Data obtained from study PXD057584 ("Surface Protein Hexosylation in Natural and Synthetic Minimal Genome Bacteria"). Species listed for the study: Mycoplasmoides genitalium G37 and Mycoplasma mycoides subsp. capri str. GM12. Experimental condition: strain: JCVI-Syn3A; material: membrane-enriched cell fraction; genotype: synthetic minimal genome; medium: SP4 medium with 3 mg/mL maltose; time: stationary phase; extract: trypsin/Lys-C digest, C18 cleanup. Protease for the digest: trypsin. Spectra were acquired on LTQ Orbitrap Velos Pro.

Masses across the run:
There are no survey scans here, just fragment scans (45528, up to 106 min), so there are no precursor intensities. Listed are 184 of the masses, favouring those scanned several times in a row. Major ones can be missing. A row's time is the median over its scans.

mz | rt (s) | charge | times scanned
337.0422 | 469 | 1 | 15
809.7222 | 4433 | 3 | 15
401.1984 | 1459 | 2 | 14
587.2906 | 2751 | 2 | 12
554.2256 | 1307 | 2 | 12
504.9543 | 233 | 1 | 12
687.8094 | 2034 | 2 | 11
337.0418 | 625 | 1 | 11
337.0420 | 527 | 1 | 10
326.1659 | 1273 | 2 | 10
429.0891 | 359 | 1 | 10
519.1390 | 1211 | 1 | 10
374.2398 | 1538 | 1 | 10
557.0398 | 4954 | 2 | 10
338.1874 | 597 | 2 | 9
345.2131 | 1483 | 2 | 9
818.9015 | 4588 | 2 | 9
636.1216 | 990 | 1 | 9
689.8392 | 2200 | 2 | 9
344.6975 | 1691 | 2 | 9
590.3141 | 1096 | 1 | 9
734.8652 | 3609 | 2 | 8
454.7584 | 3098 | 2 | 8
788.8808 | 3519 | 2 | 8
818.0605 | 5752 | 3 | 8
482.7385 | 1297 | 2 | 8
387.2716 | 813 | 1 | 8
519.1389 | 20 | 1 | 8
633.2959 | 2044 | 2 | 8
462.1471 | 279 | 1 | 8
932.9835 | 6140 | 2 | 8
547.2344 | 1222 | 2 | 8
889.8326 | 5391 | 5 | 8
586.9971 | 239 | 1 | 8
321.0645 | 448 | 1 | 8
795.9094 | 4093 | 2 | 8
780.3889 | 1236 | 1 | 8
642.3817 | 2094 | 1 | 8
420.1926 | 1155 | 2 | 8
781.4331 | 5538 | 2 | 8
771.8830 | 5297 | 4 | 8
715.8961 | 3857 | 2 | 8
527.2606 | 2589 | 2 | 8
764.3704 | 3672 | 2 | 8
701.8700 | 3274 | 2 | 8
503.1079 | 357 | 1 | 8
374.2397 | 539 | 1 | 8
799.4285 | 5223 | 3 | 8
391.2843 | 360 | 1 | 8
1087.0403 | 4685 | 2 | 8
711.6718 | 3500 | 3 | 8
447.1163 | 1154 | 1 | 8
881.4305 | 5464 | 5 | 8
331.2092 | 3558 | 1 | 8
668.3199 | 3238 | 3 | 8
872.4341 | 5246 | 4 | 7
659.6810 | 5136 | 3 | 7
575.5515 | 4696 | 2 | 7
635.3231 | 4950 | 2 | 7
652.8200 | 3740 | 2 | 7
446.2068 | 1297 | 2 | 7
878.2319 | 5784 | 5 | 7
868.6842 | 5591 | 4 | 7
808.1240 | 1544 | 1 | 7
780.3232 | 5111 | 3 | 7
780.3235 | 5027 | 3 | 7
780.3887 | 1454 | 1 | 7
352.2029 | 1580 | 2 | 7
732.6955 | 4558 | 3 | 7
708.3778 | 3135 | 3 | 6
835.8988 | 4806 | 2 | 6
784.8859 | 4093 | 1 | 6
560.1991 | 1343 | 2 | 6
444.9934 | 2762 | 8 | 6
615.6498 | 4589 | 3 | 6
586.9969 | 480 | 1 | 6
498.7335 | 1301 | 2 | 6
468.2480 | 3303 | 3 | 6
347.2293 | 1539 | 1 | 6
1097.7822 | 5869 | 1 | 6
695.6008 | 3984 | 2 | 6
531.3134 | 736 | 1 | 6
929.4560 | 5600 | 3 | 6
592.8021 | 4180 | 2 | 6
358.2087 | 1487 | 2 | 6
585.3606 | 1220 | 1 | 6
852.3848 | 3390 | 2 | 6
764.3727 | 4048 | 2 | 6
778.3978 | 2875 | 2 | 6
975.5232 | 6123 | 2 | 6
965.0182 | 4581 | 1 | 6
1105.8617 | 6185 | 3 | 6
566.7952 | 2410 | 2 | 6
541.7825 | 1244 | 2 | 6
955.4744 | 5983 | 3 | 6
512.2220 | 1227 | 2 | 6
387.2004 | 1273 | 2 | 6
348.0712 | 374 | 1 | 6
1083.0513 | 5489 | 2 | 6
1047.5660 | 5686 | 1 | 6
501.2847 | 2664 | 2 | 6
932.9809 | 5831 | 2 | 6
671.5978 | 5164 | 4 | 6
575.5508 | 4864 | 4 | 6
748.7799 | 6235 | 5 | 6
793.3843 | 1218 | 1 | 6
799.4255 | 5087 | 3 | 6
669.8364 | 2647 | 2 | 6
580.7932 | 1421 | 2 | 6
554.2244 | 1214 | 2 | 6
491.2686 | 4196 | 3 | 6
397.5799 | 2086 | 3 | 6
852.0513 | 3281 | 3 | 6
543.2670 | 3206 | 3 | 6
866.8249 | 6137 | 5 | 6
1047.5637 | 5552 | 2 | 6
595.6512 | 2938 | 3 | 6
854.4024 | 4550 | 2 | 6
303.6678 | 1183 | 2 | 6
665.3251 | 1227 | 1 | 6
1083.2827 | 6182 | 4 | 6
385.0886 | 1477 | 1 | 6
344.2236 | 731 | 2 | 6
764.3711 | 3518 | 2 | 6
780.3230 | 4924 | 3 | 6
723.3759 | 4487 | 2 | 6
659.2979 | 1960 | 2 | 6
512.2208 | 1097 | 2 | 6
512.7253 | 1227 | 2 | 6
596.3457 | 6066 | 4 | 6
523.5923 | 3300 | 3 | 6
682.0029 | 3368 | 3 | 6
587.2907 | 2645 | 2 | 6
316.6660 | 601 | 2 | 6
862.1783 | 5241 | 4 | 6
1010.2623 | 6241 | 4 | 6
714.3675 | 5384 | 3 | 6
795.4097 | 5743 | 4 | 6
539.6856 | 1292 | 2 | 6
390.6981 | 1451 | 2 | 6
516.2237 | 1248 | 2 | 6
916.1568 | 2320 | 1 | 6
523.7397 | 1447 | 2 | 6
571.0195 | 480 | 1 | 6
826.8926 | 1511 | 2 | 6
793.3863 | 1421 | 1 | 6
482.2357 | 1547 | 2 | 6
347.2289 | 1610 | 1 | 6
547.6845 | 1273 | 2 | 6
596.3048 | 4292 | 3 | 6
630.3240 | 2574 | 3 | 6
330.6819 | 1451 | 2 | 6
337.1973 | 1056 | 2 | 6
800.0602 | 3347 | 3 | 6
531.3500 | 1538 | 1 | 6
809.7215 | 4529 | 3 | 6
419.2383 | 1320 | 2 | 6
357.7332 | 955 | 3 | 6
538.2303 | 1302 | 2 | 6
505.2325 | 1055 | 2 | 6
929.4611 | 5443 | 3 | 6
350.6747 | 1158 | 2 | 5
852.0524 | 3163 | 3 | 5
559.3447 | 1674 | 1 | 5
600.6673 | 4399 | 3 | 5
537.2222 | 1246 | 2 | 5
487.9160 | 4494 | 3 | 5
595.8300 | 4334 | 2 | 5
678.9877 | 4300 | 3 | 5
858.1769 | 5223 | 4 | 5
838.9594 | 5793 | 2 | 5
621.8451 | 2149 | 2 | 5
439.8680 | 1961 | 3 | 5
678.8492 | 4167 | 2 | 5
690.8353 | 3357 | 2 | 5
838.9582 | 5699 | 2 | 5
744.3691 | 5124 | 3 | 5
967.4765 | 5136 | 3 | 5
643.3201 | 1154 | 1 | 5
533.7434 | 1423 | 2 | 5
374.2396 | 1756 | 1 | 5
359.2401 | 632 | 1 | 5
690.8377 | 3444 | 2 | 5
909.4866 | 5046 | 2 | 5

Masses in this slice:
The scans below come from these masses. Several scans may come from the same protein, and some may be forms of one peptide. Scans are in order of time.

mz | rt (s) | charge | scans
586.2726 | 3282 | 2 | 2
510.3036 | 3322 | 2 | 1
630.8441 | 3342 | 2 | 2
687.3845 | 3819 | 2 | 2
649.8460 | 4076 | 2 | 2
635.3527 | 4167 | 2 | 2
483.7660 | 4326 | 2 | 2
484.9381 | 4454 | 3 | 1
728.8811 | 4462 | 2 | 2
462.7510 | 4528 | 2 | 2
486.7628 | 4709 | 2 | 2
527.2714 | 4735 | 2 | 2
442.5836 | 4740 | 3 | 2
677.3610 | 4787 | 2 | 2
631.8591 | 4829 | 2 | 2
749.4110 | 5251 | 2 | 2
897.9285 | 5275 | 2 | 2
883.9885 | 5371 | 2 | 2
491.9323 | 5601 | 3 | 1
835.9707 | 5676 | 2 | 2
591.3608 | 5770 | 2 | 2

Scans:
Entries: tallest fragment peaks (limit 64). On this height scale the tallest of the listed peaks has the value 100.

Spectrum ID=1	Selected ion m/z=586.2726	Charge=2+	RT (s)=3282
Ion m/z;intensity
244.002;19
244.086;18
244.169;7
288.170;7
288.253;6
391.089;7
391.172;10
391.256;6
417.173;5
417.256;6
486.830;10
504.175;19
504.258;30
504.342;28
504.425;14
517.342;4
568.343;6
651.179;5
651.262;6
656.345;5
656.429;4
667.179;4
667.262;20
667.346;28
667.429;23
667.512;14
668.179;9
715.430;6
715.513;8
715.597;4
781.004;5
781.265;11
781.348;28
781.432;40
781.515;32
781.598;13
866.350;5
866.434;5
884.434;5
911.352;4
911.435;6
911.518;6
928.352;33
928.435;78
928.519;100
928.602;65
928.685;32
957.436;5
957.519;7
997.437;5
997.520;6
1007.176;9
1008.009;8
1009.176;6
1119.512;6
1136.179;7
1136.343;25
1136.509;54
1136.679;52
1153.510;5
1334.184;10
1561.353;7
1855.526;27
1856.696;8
Annotated peaks:
417.256: y3
504.258: y4
667.346: y5
928.435: y7
244.086: b2
391.172: b3
997.437: b8
911.435: y7-NH3
651.262: b5-NH3
866.350: b7-H2O
Best hit: DQFNYSEIR (confidence 99%)
Protein: Histidine--tRNA ligase (hisS, P62372, Mycoplasma mycoides)

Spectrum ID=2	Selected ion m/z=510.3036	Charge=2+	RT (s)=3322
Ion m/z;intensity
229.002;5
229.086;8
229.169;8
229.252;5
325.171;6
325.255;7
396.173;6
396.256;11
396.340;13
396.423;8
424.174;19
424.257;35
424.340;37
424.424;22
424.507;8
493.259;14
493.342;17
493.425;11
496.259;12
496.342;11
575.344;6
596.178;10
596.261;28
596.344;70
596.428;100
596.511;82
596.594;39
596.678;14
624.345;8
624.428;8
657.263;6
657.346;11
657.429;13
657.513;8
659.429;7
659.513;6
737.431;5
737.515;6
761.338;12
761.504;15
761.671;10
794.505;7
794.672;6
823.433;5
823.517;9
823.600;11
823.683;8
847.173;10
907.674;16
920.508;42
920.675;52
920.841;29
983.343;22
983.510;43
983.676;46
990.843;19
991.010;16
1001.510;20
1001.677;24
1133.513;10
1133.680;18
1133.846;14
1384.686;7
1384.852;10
Annotated peaks:
596.344: y6
920.508: y9
424.257: b4
396.256: a4
Best hit: VPNIPGAVPR (confidence 50%); alternatively other (confidence 50%)
Protein: Alanine dehydrogenase (ald, A0AAE2JTL9, Mycoplasma mycoides), if the peptide is right

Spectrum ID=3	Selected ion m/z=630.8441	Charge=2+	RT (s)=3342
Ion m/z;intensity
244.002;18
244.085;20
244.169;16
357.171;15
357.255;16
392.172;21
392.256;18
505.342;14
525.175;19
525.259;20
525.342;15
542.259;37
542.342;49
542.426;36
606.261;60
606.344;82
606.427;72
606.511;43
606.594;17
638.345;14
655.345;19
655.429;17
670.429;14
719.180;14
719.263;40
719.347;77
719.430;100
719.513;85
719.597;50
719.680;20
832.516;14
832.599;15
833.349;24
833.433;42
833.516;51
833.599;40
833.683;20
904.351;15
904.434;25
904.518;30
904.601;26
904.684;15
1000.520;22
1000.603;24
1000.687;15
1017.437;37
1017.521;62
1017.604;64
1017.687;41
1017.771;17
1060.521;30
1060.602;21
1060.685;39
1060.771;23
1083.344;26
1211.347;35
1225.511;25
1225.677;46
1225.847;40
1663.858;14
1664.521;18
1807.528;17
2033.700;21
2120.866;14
Annotated peaks:
606.344: y6
719.430: y7
832.516: y8
1060.602: y10
542.259: b5
655.345: b6
Best hit: AENNLITITGSK (confidence 85%); alternatively other (confidence 15%)
Protein: Large ribosomal subunit protein uL6 (rplF, Q6MSP0, Mycoplasma mycoides)

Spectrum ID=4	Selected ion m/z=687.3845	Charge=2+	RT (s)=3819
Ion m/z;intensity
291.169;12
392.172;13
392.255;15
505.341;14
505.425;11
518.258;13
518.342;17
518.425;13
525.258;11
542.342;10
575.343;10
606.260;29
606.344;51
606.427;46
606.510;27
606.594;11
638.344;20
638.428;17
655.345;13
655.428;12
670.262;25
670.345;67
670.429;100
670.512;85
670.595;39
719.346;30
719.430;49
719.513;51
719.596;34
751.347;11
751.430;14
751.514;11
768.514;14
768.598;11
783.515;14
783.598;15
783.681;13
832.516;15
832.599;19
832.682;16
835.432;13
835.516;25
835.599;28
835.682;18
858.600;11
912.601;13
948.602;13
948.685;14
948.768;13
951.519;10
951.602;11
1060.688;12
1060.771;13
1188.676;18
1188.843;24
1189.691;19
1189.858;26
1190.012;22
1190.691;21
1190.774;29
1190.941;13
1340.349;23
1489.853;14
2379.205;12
Against scan 3, this peptide measures about 113.08 Da heavier. Shared peaks include that scan's y6, y7 and y8. Shifted by that mass: that scan's b5 to 655.345 (b6 here).
Annotated peaks:
291.169: y3
606.344: y6
719.430: y7
832.516: y8
655.345: b6
Best hit: IAENNLITITGSK (confidence 90%)
Protein: Large ribosomal subunit protein uL6 (rplF, Q6MSP0, Mycoplasma mycoides)

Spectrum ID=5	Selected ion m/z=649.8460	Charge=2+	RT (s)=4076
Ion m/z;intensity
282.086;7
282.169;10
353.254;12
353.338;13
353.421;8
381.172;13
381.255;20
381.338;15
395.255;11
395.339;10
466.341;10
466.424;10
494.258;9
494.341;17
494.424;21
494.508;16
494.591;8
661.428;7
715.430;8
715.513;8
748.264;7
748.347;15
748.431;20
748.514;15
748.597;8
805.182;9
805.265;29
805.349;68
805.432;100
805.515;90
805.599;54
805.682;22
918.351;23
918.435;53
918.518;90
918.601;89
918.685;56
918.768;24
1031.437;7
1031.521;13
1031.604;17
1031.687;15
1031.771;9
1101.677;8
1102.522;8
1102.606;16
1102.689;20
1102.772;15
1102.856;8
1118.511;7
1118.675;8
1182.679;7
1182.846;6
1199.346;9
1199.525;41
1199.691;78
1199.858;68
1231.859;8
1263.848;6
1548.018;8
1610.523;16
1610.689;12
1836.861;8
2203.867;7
Annotated peaks:
748.347: y6
805.349: y7
918.435: y8
1031.521: y9
1102.522: y10
381.255: b4
494.341: b5
353.254: a4
466.341: a5
Best hit: VPAIIGSNGWER (confidence 90%)
Protein: L-lactate dehydrogenase (ldh, P62054, Mycoplasma mycoides)

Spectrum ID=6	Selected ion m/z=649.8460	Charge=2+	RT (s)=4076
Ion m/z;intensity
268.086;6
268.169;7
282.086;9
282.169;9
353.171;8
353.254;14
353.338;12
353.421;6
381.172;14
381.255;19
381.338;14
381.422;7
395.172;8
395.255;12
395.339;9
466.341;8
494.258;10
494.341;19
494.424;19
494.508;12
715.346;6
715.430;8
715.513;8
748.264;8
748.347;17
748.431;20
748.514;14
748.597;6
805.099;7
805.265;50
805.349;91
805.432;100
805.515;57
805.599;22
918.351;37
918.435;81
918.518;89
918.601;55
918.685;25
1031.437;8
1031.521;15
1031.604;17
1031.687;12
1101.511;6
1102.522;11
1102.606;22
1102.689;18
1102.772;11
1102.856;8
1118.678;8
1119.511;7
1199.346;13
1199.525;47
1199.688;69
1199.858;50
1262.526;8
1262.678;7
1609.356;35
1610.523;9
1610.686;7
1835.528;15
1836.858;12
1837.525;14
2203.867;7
The same precursor as scan 5 and at about the same time. Recurring here: that scan's b4, b5, y6, y7, y8, y9 and y10.
Annotated peaks:
748.347: y6
805.349: y7
918.435: y8
1031.521: y9
1102.522: y10
268.169: b3
381.255: b4
494.341: b5
353.254: a4
466.341: a5
Best hit: VPAIIGSNGWER (confidence 90%)
Protein: L-lactate dehydrogenase (ldh, P62054, Mycoplasma mycoides)

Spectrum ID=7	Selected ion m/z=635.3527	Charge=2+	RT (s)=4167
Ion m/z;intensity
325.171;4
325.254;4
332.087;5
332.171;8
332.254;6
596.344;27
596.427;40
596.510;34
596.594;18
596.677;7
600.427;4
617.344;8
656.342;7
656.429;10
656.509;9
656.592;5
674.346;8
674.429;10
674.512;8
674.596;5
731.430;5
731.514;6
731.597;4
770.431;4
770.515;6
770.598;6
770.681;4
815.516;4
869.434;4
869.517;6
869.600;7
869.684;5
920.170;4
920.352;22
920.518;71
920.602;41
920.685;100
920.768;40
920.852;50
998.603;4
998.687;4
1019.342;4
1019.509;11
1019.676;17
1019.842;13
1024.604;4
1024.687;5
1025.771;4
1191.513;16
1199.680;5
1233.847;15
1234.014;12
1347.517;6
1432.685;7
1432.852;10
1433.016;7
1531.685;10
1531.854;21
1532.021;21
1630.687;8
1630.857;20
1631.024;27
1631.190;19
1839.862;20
Annotated peaks:
596.344: y6
920.518: y9
674.346: b6
332.171: b3-H2O
656.342: b6-H2O
Best hit: YSVPNIPGAVPR (confidence 50%); alternatively other (confidence 50%)
Protein: Alanine dehydrogenase (ald, A0AAE2JTL9, Mycoplasma mycoides), if the peptide is right

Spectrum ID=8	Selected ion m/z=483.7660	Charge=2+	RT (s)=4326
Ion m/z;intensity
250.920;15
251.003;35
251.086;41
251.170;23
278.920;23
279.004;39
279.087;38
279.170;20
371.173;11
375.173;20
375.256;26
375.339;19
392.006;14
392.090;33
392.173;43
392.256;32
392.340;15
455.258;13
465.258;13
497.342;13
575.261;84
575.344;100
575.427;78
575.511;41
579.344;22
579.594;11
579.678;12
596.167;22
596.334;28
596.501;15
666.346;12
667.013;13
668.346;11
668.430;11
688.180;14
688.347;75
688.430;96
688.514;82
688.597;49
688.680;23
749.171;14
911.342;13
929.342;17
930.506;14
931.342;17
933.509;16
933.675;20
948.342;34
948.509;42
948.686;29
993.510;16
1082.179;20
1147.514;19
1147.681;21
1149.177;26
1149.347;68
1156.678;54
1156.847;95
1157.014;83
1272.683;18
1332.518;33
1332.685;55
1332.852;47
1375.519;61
Annotated peaks:
575.344: y5
688.430: y6
279.087: b2
392.173: b3
279.170: y5-H2O 2+
Best hit: DYLSLSLR (confidence 40%); alternatively other (confidence 60%)
Protein: Threonine--tRNA ligase (thrS, A0AAE2EIW6, Mycoplasma mycoides), if the peptide is right

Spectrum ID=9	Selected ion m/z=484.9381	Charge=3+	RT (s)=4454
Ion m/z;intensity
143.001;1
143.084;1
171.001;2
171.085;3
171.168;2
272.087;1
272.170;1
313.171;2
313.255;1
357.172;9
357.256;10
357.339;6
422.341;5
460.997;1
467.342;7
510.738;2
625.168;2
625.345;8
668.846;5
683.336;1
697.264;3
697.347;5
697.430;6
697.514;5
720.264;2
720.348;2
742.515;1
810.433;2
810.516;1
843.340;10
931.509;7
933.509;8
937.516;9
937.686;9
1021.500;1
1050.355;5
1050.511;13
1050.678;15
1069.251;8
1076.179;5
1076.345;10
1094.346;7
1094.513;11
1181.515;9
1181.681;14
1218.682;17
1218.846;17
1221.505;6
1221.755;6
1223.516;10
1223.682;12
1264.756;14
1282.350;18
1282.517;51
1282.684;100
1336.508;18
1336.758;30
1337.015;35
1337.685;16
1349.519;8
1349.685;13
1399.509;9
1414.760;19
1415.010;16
Annotated peaks: none made
Best hit: no peptide assigned

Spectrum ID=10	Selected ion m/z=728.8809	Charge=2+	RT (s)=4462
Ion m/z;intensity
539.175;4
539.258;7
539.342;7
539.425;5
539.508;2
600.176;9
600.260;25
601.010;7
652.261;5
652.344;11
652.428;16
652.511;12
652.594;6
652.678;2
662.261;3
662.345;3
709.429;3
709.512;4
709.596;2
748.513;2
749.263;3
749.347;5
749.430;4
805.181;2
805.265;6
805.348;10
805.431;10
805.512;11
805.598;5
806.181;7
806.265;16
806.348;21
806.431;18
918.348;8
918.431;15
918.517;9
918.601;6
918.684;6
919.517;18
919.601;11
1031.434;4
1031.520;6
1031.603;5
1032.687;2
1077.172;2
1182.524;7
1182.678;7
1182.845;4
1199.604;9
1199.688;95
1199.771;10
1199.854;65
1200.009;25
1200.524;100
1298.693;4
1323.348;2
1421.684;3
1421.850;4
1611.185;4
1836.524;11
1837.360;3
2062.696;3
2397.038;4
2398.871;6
Compared with scan 5, this peptide measures about 158.07 Da heavier. Recurring here: scan 5's y7, y8 and y9.
Annotated peaks:
805.348: y7
918.431: y8
1031.520: y9
1199.604: y11
1298.693: y12
709.429: b8
Best hit: TGVPAIIGSNGWER (confidence 85%); alternatively other (confidence 15%)
Protein: L-lactate dehydrogenase (ldh, P62054, Mycoplasma mycoides)

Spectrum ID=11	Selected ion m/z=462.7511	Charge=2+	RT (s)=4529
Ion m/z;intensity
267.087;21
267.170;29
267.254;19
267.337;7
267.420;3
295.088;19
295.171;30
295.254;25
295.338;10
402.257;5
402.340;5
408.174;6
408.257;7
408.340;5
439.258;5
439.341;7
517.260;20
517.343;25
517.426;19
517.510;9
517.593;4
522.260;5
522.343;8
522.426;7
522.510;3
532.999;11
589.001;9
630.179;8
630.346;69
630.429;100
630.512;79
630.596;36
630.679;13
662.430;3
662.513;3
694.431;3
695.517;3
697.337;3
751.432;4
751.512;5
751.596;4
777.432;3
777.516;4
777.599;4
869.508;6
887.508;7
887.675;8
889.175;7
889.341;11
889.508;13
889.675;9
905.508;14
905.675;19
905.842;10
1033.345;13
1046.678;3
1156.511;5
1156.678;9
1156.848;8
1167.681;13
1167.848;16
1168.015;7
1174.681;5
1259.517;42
Annotated peaks:
402.257: y3
517.260: y4
630.346: y5
777.432: y6
Best hit: FFIDLNR (confidence 90%)
Protein: DNA-directed RNA polymerase subunit alpha (rpoA, Q6MSP9, Mycoplasma mycoides)

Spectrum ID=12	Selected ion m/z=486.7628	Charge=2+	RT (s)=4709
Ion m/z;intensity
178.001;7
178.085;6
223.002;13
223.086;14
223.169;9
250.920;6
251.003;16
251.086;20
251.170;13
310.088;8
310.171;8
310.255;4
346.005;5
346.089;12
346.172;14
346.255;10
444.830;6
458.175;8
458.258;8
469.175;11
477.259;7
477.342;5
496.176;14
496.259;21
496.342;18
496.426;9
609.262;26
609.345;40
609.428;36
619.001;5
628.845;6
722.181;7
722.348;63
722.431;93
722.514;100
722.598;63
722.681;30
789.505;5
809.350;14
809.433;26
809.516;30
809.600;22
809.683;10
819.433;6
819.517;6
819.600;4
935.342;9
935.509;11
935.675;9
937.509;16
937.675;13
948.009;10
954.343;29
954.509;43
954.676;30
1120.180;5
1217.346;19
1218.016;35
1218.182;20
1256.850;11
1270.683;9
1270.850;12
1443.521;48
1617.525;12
Annotated peaks:
310.171: y2
496.259: y3
609.345: y4
722.431: y5
809.433: y6
477.259: b4
346.172: b3-H2O
Best hit: YSLLWYK (confidence 99%)
Protein: Phosphotransferase system, EIIC family protein (TS59_0945, A0AAE2JTM0, Mycoplasma mycoides)

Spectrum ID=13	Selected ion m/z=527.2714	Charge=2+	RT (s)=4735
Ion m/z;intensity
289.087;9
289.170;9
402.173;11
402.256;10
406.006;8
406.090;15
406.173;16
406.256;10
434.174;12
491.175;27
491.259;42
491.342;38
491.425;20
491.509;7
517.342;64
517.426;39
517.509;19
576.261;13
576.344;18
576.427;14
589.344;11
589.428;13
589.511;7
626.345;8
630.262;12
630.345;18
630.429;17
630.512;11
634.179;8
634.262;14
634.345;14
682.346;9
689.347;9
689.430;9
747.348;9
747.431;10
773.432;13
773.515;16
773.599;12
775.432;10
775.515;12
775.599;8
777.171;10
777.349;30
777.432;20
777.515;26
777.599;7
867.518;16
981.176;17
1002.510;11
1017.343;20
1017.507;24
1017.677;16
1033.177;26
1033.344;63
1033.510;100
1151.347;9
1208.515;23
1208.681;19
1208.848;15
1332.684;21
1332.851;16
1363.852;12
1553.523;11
Relative to scan 11, this peptide measures about 129.04 Da heavier. Shared peaks include that scan's y3, y5 and y6.
Annotated peaks:
289.170: y2
402.256: y3
630.345: y5
777.432: y6
406.173: b3-H2O
634.262: b5-H2O
747.348: b6-H2O
Best hit: EFFIDLNR (confidence 85%); alternatively other (confidence 15%)
Protein: DNA-directed RNA polymerase subunit alpha (rpoA, Q6MSP9, Mycoplasma mycoides)

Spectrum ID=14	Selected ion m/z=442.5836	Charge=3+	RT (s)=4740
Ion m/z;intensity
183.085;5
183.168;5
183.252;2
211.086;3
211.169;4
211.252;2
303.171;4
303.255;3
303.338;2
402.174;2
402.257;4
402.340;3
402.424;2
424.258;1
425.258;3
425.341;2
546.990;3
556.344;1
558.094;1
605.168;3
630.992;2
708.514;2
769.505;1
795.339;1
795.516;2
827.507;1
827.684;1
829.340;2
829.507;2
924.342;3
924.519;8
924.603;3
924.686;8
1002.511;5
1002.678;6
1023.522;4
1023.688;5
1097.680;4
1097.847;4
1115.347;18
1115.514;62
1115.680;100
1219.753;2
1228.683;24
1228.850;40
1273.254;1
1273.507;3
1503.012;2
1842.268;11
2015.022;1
Annotated peaks:
303.171: y3
402.257: y4
1002.511: y9
1228.683: y11
924.519: b8
Best hit: PLLRPMSEVAGR (confidence 65%); alternatively other (confidence 35%)
Protein: Alanine dehydrogenase (ald, A0AAE2JTL9, Mycoplasma mycoides), if the peptide is right

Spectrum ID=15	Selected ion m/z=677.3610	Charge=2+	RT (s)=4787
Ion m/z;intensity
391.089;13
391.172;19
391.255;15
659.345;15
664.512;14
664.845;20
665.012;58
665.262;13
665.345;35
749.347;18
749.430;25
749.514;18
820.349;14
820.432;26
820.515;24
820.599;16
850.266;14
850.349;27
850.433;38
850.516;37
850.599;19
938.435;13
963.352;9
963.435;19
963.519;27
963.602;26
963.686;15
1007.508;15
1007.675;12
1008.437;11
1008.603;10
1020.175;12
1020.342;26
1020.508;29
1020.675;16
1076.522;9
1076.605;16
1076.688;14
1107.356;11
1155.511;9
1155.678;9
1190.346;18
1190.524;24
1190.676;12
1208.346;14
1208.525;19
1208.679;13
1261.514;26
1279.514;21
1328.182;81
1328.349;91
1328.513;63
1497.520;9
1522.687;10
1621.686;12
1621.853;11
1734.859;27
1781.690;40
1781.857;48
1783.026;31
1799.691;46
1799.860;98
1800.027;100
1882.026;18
Annotated peaks:
850.433: y8
963.519: y9
1076.605: y10
Best hit: NYLIGLGFNNTK (confidence 80%); alternatively other (confidence 20%)
Protein: Phenylalanine--tRNA ligase beta subunit (pheT, Q6MT18, Mycoplasma mycoides), if the peptide is right

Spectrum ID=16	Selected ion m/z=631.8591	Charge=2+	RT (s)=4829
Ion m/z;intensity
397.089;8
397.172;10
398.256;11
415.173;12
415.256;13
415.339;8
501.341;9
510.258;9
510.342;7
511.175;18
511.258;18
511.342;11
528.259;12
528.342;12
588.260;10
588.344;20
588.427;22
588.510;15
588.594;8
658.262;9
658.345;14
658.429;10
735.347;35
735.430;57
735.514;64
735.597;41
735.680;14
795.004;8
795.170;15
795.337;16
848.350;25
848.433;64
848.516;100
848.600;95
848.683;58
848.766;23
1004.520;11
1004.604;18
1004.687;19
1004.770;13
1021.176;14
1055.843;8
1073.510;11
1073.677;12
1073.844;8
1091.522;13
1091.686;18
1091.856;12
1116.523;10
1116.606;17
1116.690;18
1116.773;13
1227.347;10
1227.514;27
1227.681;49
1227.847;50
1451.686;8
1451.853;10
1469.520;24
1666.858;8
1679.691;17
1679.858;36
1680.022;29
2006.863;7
Annotated peaks:
501.341: y4
588.344: y5
735.430: y6
848.516: y7
1004.604: y9
1091.686: y10
528.259: b6
1116.606: b11
1073.677: y10-H2O
397.172: b5-H2O
510.258: b6-H2O
511.258: b6-NH3
658.345: b7-NH3
Best hit: GNSGVIFSQIIK (confidence 99%)
Protein: DAK2 domain fusion YloV family protein (TS59_0528, A0AAE2JSV3, Mycoplasma mycoides)

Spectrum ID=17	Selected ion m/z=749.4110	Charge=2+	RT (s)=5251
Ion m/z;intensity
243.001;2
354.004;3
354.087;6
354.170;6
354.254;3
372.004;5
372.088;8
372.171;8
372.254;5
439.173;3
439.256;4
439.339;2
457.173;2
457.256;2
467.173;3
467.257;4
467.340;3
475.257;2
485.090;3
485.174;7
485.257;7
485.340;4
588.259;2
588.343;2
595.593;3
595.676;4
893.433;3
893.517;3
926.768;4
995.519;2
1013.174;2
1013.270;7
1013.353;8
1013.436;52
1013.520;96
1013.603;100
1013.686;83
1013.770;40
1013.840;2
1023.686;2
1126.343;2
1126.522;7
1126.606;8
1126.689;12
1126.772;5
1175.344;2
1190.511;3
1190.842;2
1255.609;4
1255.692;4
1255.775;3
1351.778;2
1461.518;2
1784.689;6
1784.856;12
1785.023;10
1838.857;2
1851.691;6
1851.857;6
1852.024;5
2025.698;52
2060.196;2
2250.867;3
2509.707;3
Annotated peaks:
475.257: y4
588.343: y5
1013.603: y9
1126.606: y10
1255.692: y11
372.171: b3
485.257: b4
457.256: y4-H2O
995.519: y9-H2O
1351.778: y12-NH3
354.170: b3-H2O
467.257: b4-H2O
893.433: b8-NH3
Best hit: EIEIPTNLLEQAK (confidence 90%)
Protein: Elongation factor G (fusA, Q6MU82, Mycoplasma mycoides)

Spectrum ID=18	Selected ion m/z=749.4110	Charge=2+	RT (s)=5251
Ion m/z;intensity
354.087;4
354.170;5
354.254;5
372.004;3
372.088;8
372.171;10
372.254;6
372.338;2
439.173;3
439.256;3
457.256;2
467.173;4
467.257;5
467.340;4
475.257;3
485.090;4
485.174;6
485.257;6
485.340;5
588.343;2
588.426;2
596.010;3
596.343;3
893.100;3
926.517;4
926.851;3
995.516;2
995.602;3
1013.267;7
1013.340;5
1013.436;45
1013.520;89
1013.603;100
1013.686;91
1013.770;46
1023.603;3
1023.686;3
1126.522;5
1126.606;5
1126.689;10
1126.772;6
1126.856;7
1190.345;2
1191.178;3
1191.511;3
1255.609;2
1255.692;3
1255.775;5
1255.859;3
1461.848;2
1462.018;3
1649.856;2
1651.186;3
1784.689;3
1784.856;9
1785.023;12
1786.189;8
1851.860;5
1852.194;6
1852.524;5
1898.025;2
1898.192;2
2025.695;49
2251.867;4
Same precursor as scan 17 and at about the same time. Shared peaks include scan 17's b3, b4, y4, y5, y9, y10 and y11.
Annotated peaks:
475.257: y4
588.343: y5
1013.603: y9
1126.606: y10
1255.692: y11
372.171: b3
485.257: b4
1023.603: b9
457.256: y4-H2O
995.516: y9-H2O
354.170: b3-H2O
467.257: b4-H2O
Best hit: EIEIPTNLLEQAK (confidence 90%)
Protein: Elongation factor G (fusA, Q6MU82, Mycoplasma mycoides)

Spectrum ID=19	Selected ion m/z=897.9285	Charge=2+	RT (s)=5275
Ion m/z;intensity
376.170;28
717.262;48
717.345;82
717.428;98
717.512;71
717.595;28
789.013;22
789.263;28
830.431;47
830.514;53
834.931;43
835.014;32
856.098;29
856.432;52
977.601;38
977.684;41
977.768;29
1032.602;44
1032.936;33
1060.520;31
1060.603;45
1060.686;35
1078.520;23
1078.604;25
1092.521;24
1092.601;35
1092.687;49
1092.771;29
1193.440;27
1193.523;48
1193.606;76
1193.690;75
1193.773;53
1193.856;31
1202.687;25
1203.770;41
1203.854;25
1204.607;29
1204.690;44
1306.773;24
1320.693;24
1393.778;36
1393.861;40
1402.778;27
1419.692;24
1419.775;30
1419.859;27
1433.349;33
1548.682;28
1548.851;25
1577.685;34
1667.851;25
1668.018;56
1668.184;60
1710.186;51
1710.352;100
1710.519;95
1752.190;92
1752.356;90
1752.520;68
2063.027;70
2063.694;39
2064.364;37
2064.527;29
Annotated peaks:
376.170: y3
717.345: y6
830.431: y7
1092.521: y9
1193.606: y10
1078.520: b10
1419.692: b13
1060.520: b10-H2O
Best hit: GTNESLTDFLNQVDNK (confidence 75%); alternatively other (confidence 25%)
Protein: Triosephosphate isomerase (tpiA, Q6MSF2, Mycoplasma mycoides), if the peptide is right

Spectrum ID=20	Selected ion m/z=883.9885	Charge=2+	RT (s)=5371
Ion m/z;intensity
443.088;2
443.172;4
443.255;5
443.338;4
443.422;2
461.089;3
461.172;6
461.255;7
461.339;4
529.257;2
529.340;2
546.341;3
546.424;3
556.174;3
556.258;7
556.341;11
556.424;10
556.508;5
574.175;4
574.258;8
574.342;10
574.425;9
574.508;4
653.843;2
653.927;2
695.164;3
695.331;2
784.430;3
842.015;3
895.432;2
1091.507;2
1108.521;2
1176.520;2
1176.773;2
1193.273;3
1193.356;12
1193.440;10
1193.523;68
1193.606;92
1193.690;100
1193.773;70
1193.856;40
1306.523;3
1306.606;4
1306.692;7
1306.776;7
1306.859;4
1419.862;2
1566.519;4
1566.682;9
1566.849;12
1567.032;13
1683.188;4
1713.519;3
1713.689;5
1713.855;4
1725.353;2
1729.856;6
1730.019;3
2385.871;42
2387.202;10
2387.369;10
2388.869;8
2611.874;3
Annotated peaks:
1193.606: y11
1306.692: y12
653.843: y12 2+
1566.849: y14
461.255: b4
574.342: b5
443.255: b4-H2O
556.341: b5-H2O
Best hit: TVFLLPNSSNVYLTAK (confidence 60%); alternatively other (confidence 40%)
Protein: DAK2 domain fusion YloV family protein (TS59_0528, A0AAE2JSV3, Mycoplasma mycoides), if the peptide is right

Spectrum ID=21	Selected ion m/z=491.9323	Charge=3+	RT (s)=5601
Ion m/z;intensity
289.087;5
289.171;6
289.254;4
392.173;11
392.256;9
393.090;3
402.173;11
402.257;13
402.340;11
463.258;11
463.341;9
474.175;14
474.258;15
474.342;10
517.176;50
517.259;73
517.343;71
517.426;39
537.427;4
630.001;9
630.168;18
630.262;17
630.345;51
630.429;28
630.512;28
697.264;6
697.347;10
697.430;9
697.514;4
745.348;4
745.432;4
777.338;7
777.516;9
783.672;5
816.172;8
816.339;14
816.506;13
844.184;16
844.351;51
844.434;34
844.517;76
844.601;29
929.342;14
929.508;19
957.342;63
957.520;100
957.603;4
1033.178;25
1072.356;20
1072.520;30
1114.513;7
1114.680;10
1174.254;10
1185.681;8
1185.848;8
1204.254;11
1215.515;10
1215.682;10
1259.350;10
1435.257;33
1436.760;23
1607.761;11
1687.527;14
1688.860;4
Annotated peaks:
289.171: y2
402.257: y3
517.259: y4
630.345: y5
697.347: b6
844.434: b7
957.520: b8
1072.520: b9
929.508: a8
Best hit: VAHLEFFIDLNR (confidence 50%); alternatively other (confidence 50%)
Protein: DNA-directed RNA polymerase subunit alpha (rpoA, Q6MSP9, Mycoplasma mycoides), if the peptide is right

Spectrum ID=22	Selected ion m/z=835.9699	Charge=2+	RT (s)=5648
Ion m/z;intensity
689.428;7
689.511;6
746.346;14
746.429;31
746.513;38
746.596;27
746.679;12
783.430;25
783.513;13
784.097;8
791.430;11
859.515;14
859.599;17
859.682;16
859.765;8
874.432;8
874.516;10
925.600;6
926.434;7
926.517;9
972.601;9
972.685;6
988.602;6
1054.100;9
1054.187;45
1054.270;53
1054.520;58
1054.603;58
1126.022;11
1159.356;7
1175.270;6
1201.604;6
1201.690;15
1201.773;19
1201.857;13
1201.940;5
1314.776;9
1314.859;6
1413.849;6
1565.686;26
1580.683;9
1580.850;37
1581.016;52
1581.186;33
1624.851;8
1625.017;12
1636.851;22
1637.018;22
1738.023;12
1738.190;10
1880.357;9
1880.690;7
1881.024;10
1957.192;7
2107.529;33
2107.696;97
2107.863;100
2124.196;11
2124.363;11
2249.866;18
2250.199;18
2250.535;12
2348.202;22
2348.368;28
Annotated peaks:
689.428: y6
746.429: y7
859.515: y8
972.601: y9
1201.690: y11
1314.776: y12
Best hit: LNEINDLLGTNLTIK (confidence 90%)
Protein: Phenylalanine--tRNA ligase beta subunit (pheT, Q6MT18, Mycoplasma mycoides)

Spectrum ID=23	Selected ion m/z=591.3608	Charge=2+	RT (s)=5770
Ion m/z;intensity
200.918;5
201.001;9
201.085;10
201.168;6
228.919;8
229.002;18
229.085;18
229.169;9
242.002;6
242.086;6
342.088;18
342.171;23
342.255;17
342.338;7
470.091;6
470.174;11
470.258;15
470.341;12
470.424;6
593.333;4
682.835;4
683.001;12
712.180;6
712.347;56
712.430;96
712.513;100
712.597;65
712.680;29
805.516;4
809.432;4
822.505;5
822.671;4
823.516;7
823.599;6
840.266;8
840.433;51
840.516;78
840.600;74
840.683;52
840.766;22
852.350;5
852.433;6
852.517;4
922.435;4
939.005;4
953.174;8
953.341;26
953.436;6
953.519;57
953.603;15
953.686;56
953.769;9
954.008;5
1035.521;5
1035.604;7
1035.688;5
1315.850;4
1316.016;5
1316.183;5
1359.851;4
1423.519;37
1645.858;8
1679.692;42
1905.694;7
Annotated peaks:
840.516: y7
953.603: y8
470.258: b4
809.432: b7
1035.604: b9
822.505: y7-H2O
Best hit: DLIQPLEILK (confidence 90%)
Protein: Protein GrpE (grpE, Q6MT05, Mycoplasma mycoides)

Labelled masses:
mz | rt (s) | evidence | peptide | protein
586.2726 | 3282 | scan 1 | DQFNYSEIR | hisS
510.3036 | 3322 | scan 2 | VPNIPGAVPR (uncertain) | ald, if the peptide is right
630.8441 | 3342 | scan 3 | AENNLITITGSK | rplF
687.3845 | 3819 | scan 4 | IAENNLITITGSK | rplF
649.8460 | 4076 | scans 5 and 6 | VPAIIGSNGWER | ldh
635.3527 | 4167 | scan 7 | YSVPNIPGAVPR (uncertain) | ald, if the peptide is right
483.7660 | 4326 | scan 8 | DYLSLSLR (only a guess) | thrS, if the peptide is right
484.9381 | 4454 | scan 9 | unknown | -
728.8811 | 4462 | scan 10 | TGVPAIIGSNGWER | ldh
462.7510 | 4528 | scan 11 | FFIDLNR | rpoA
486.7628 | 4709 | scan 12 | YSLLWYK | Phosphotransferase system, EIIC family protein (A0AAE2JTM0)
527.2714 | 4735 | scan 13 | EFFIDLNR | rpoA
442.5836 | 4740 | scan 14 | PLLRPMSEVAGR (uncertain) | ald, if the peptide is right
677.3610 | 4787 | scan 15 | NYLIGLGFNNTK (uncertain) | pheT, if the peptide is right
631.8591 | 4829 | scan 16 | GNSGVIFSQIIK | DAK2 domain fusion YloV family protein (A0AAE2JSV3)
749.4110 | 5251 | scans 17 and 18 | EIEIPTNLLEQAK | fusA
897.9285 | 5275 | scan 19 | GTNESLTDFLNQVDNK (uncertain) | tpiA, if the peptide is right
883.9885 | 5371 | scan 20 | TVFLLPNSSNVYLTAK (uncertain) | DAK2 domain fusion YloV family protein (A0AAE2JSV3), if the peptide is right
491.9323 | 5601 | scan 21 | VAHLEFFIDLNR (only a guess) | rpoA, if the peptide is right
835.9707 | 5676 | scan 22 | LNEINDLLGTNLTIK | pheT
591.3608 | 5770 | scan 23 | DLIQPLEILK | grpE

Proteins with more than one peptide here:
- Scans 3 and 4: 2 peptides of Large ribosomal subunit protein uL6 (rplF, Q6MSP0, Mycoplasma mycoides). These scans cover residues 19-31 of its 180 residues.
- Scans 5, 6 and 10: 2 peptides of L-lactate dehydrogenase (ldh, P62054, Mycoplasma mycoides). These scans cover residues 272-285 of its 318 residues.
- Scans 11 and 13: 2 peptides of DNA-directed RNA polymerase subunit alpha (rpoA, Q6MSP9, Mycoplasma mycoides). These scans cover residues 228-235 of its 317 residues. Scan 21 may belong here too.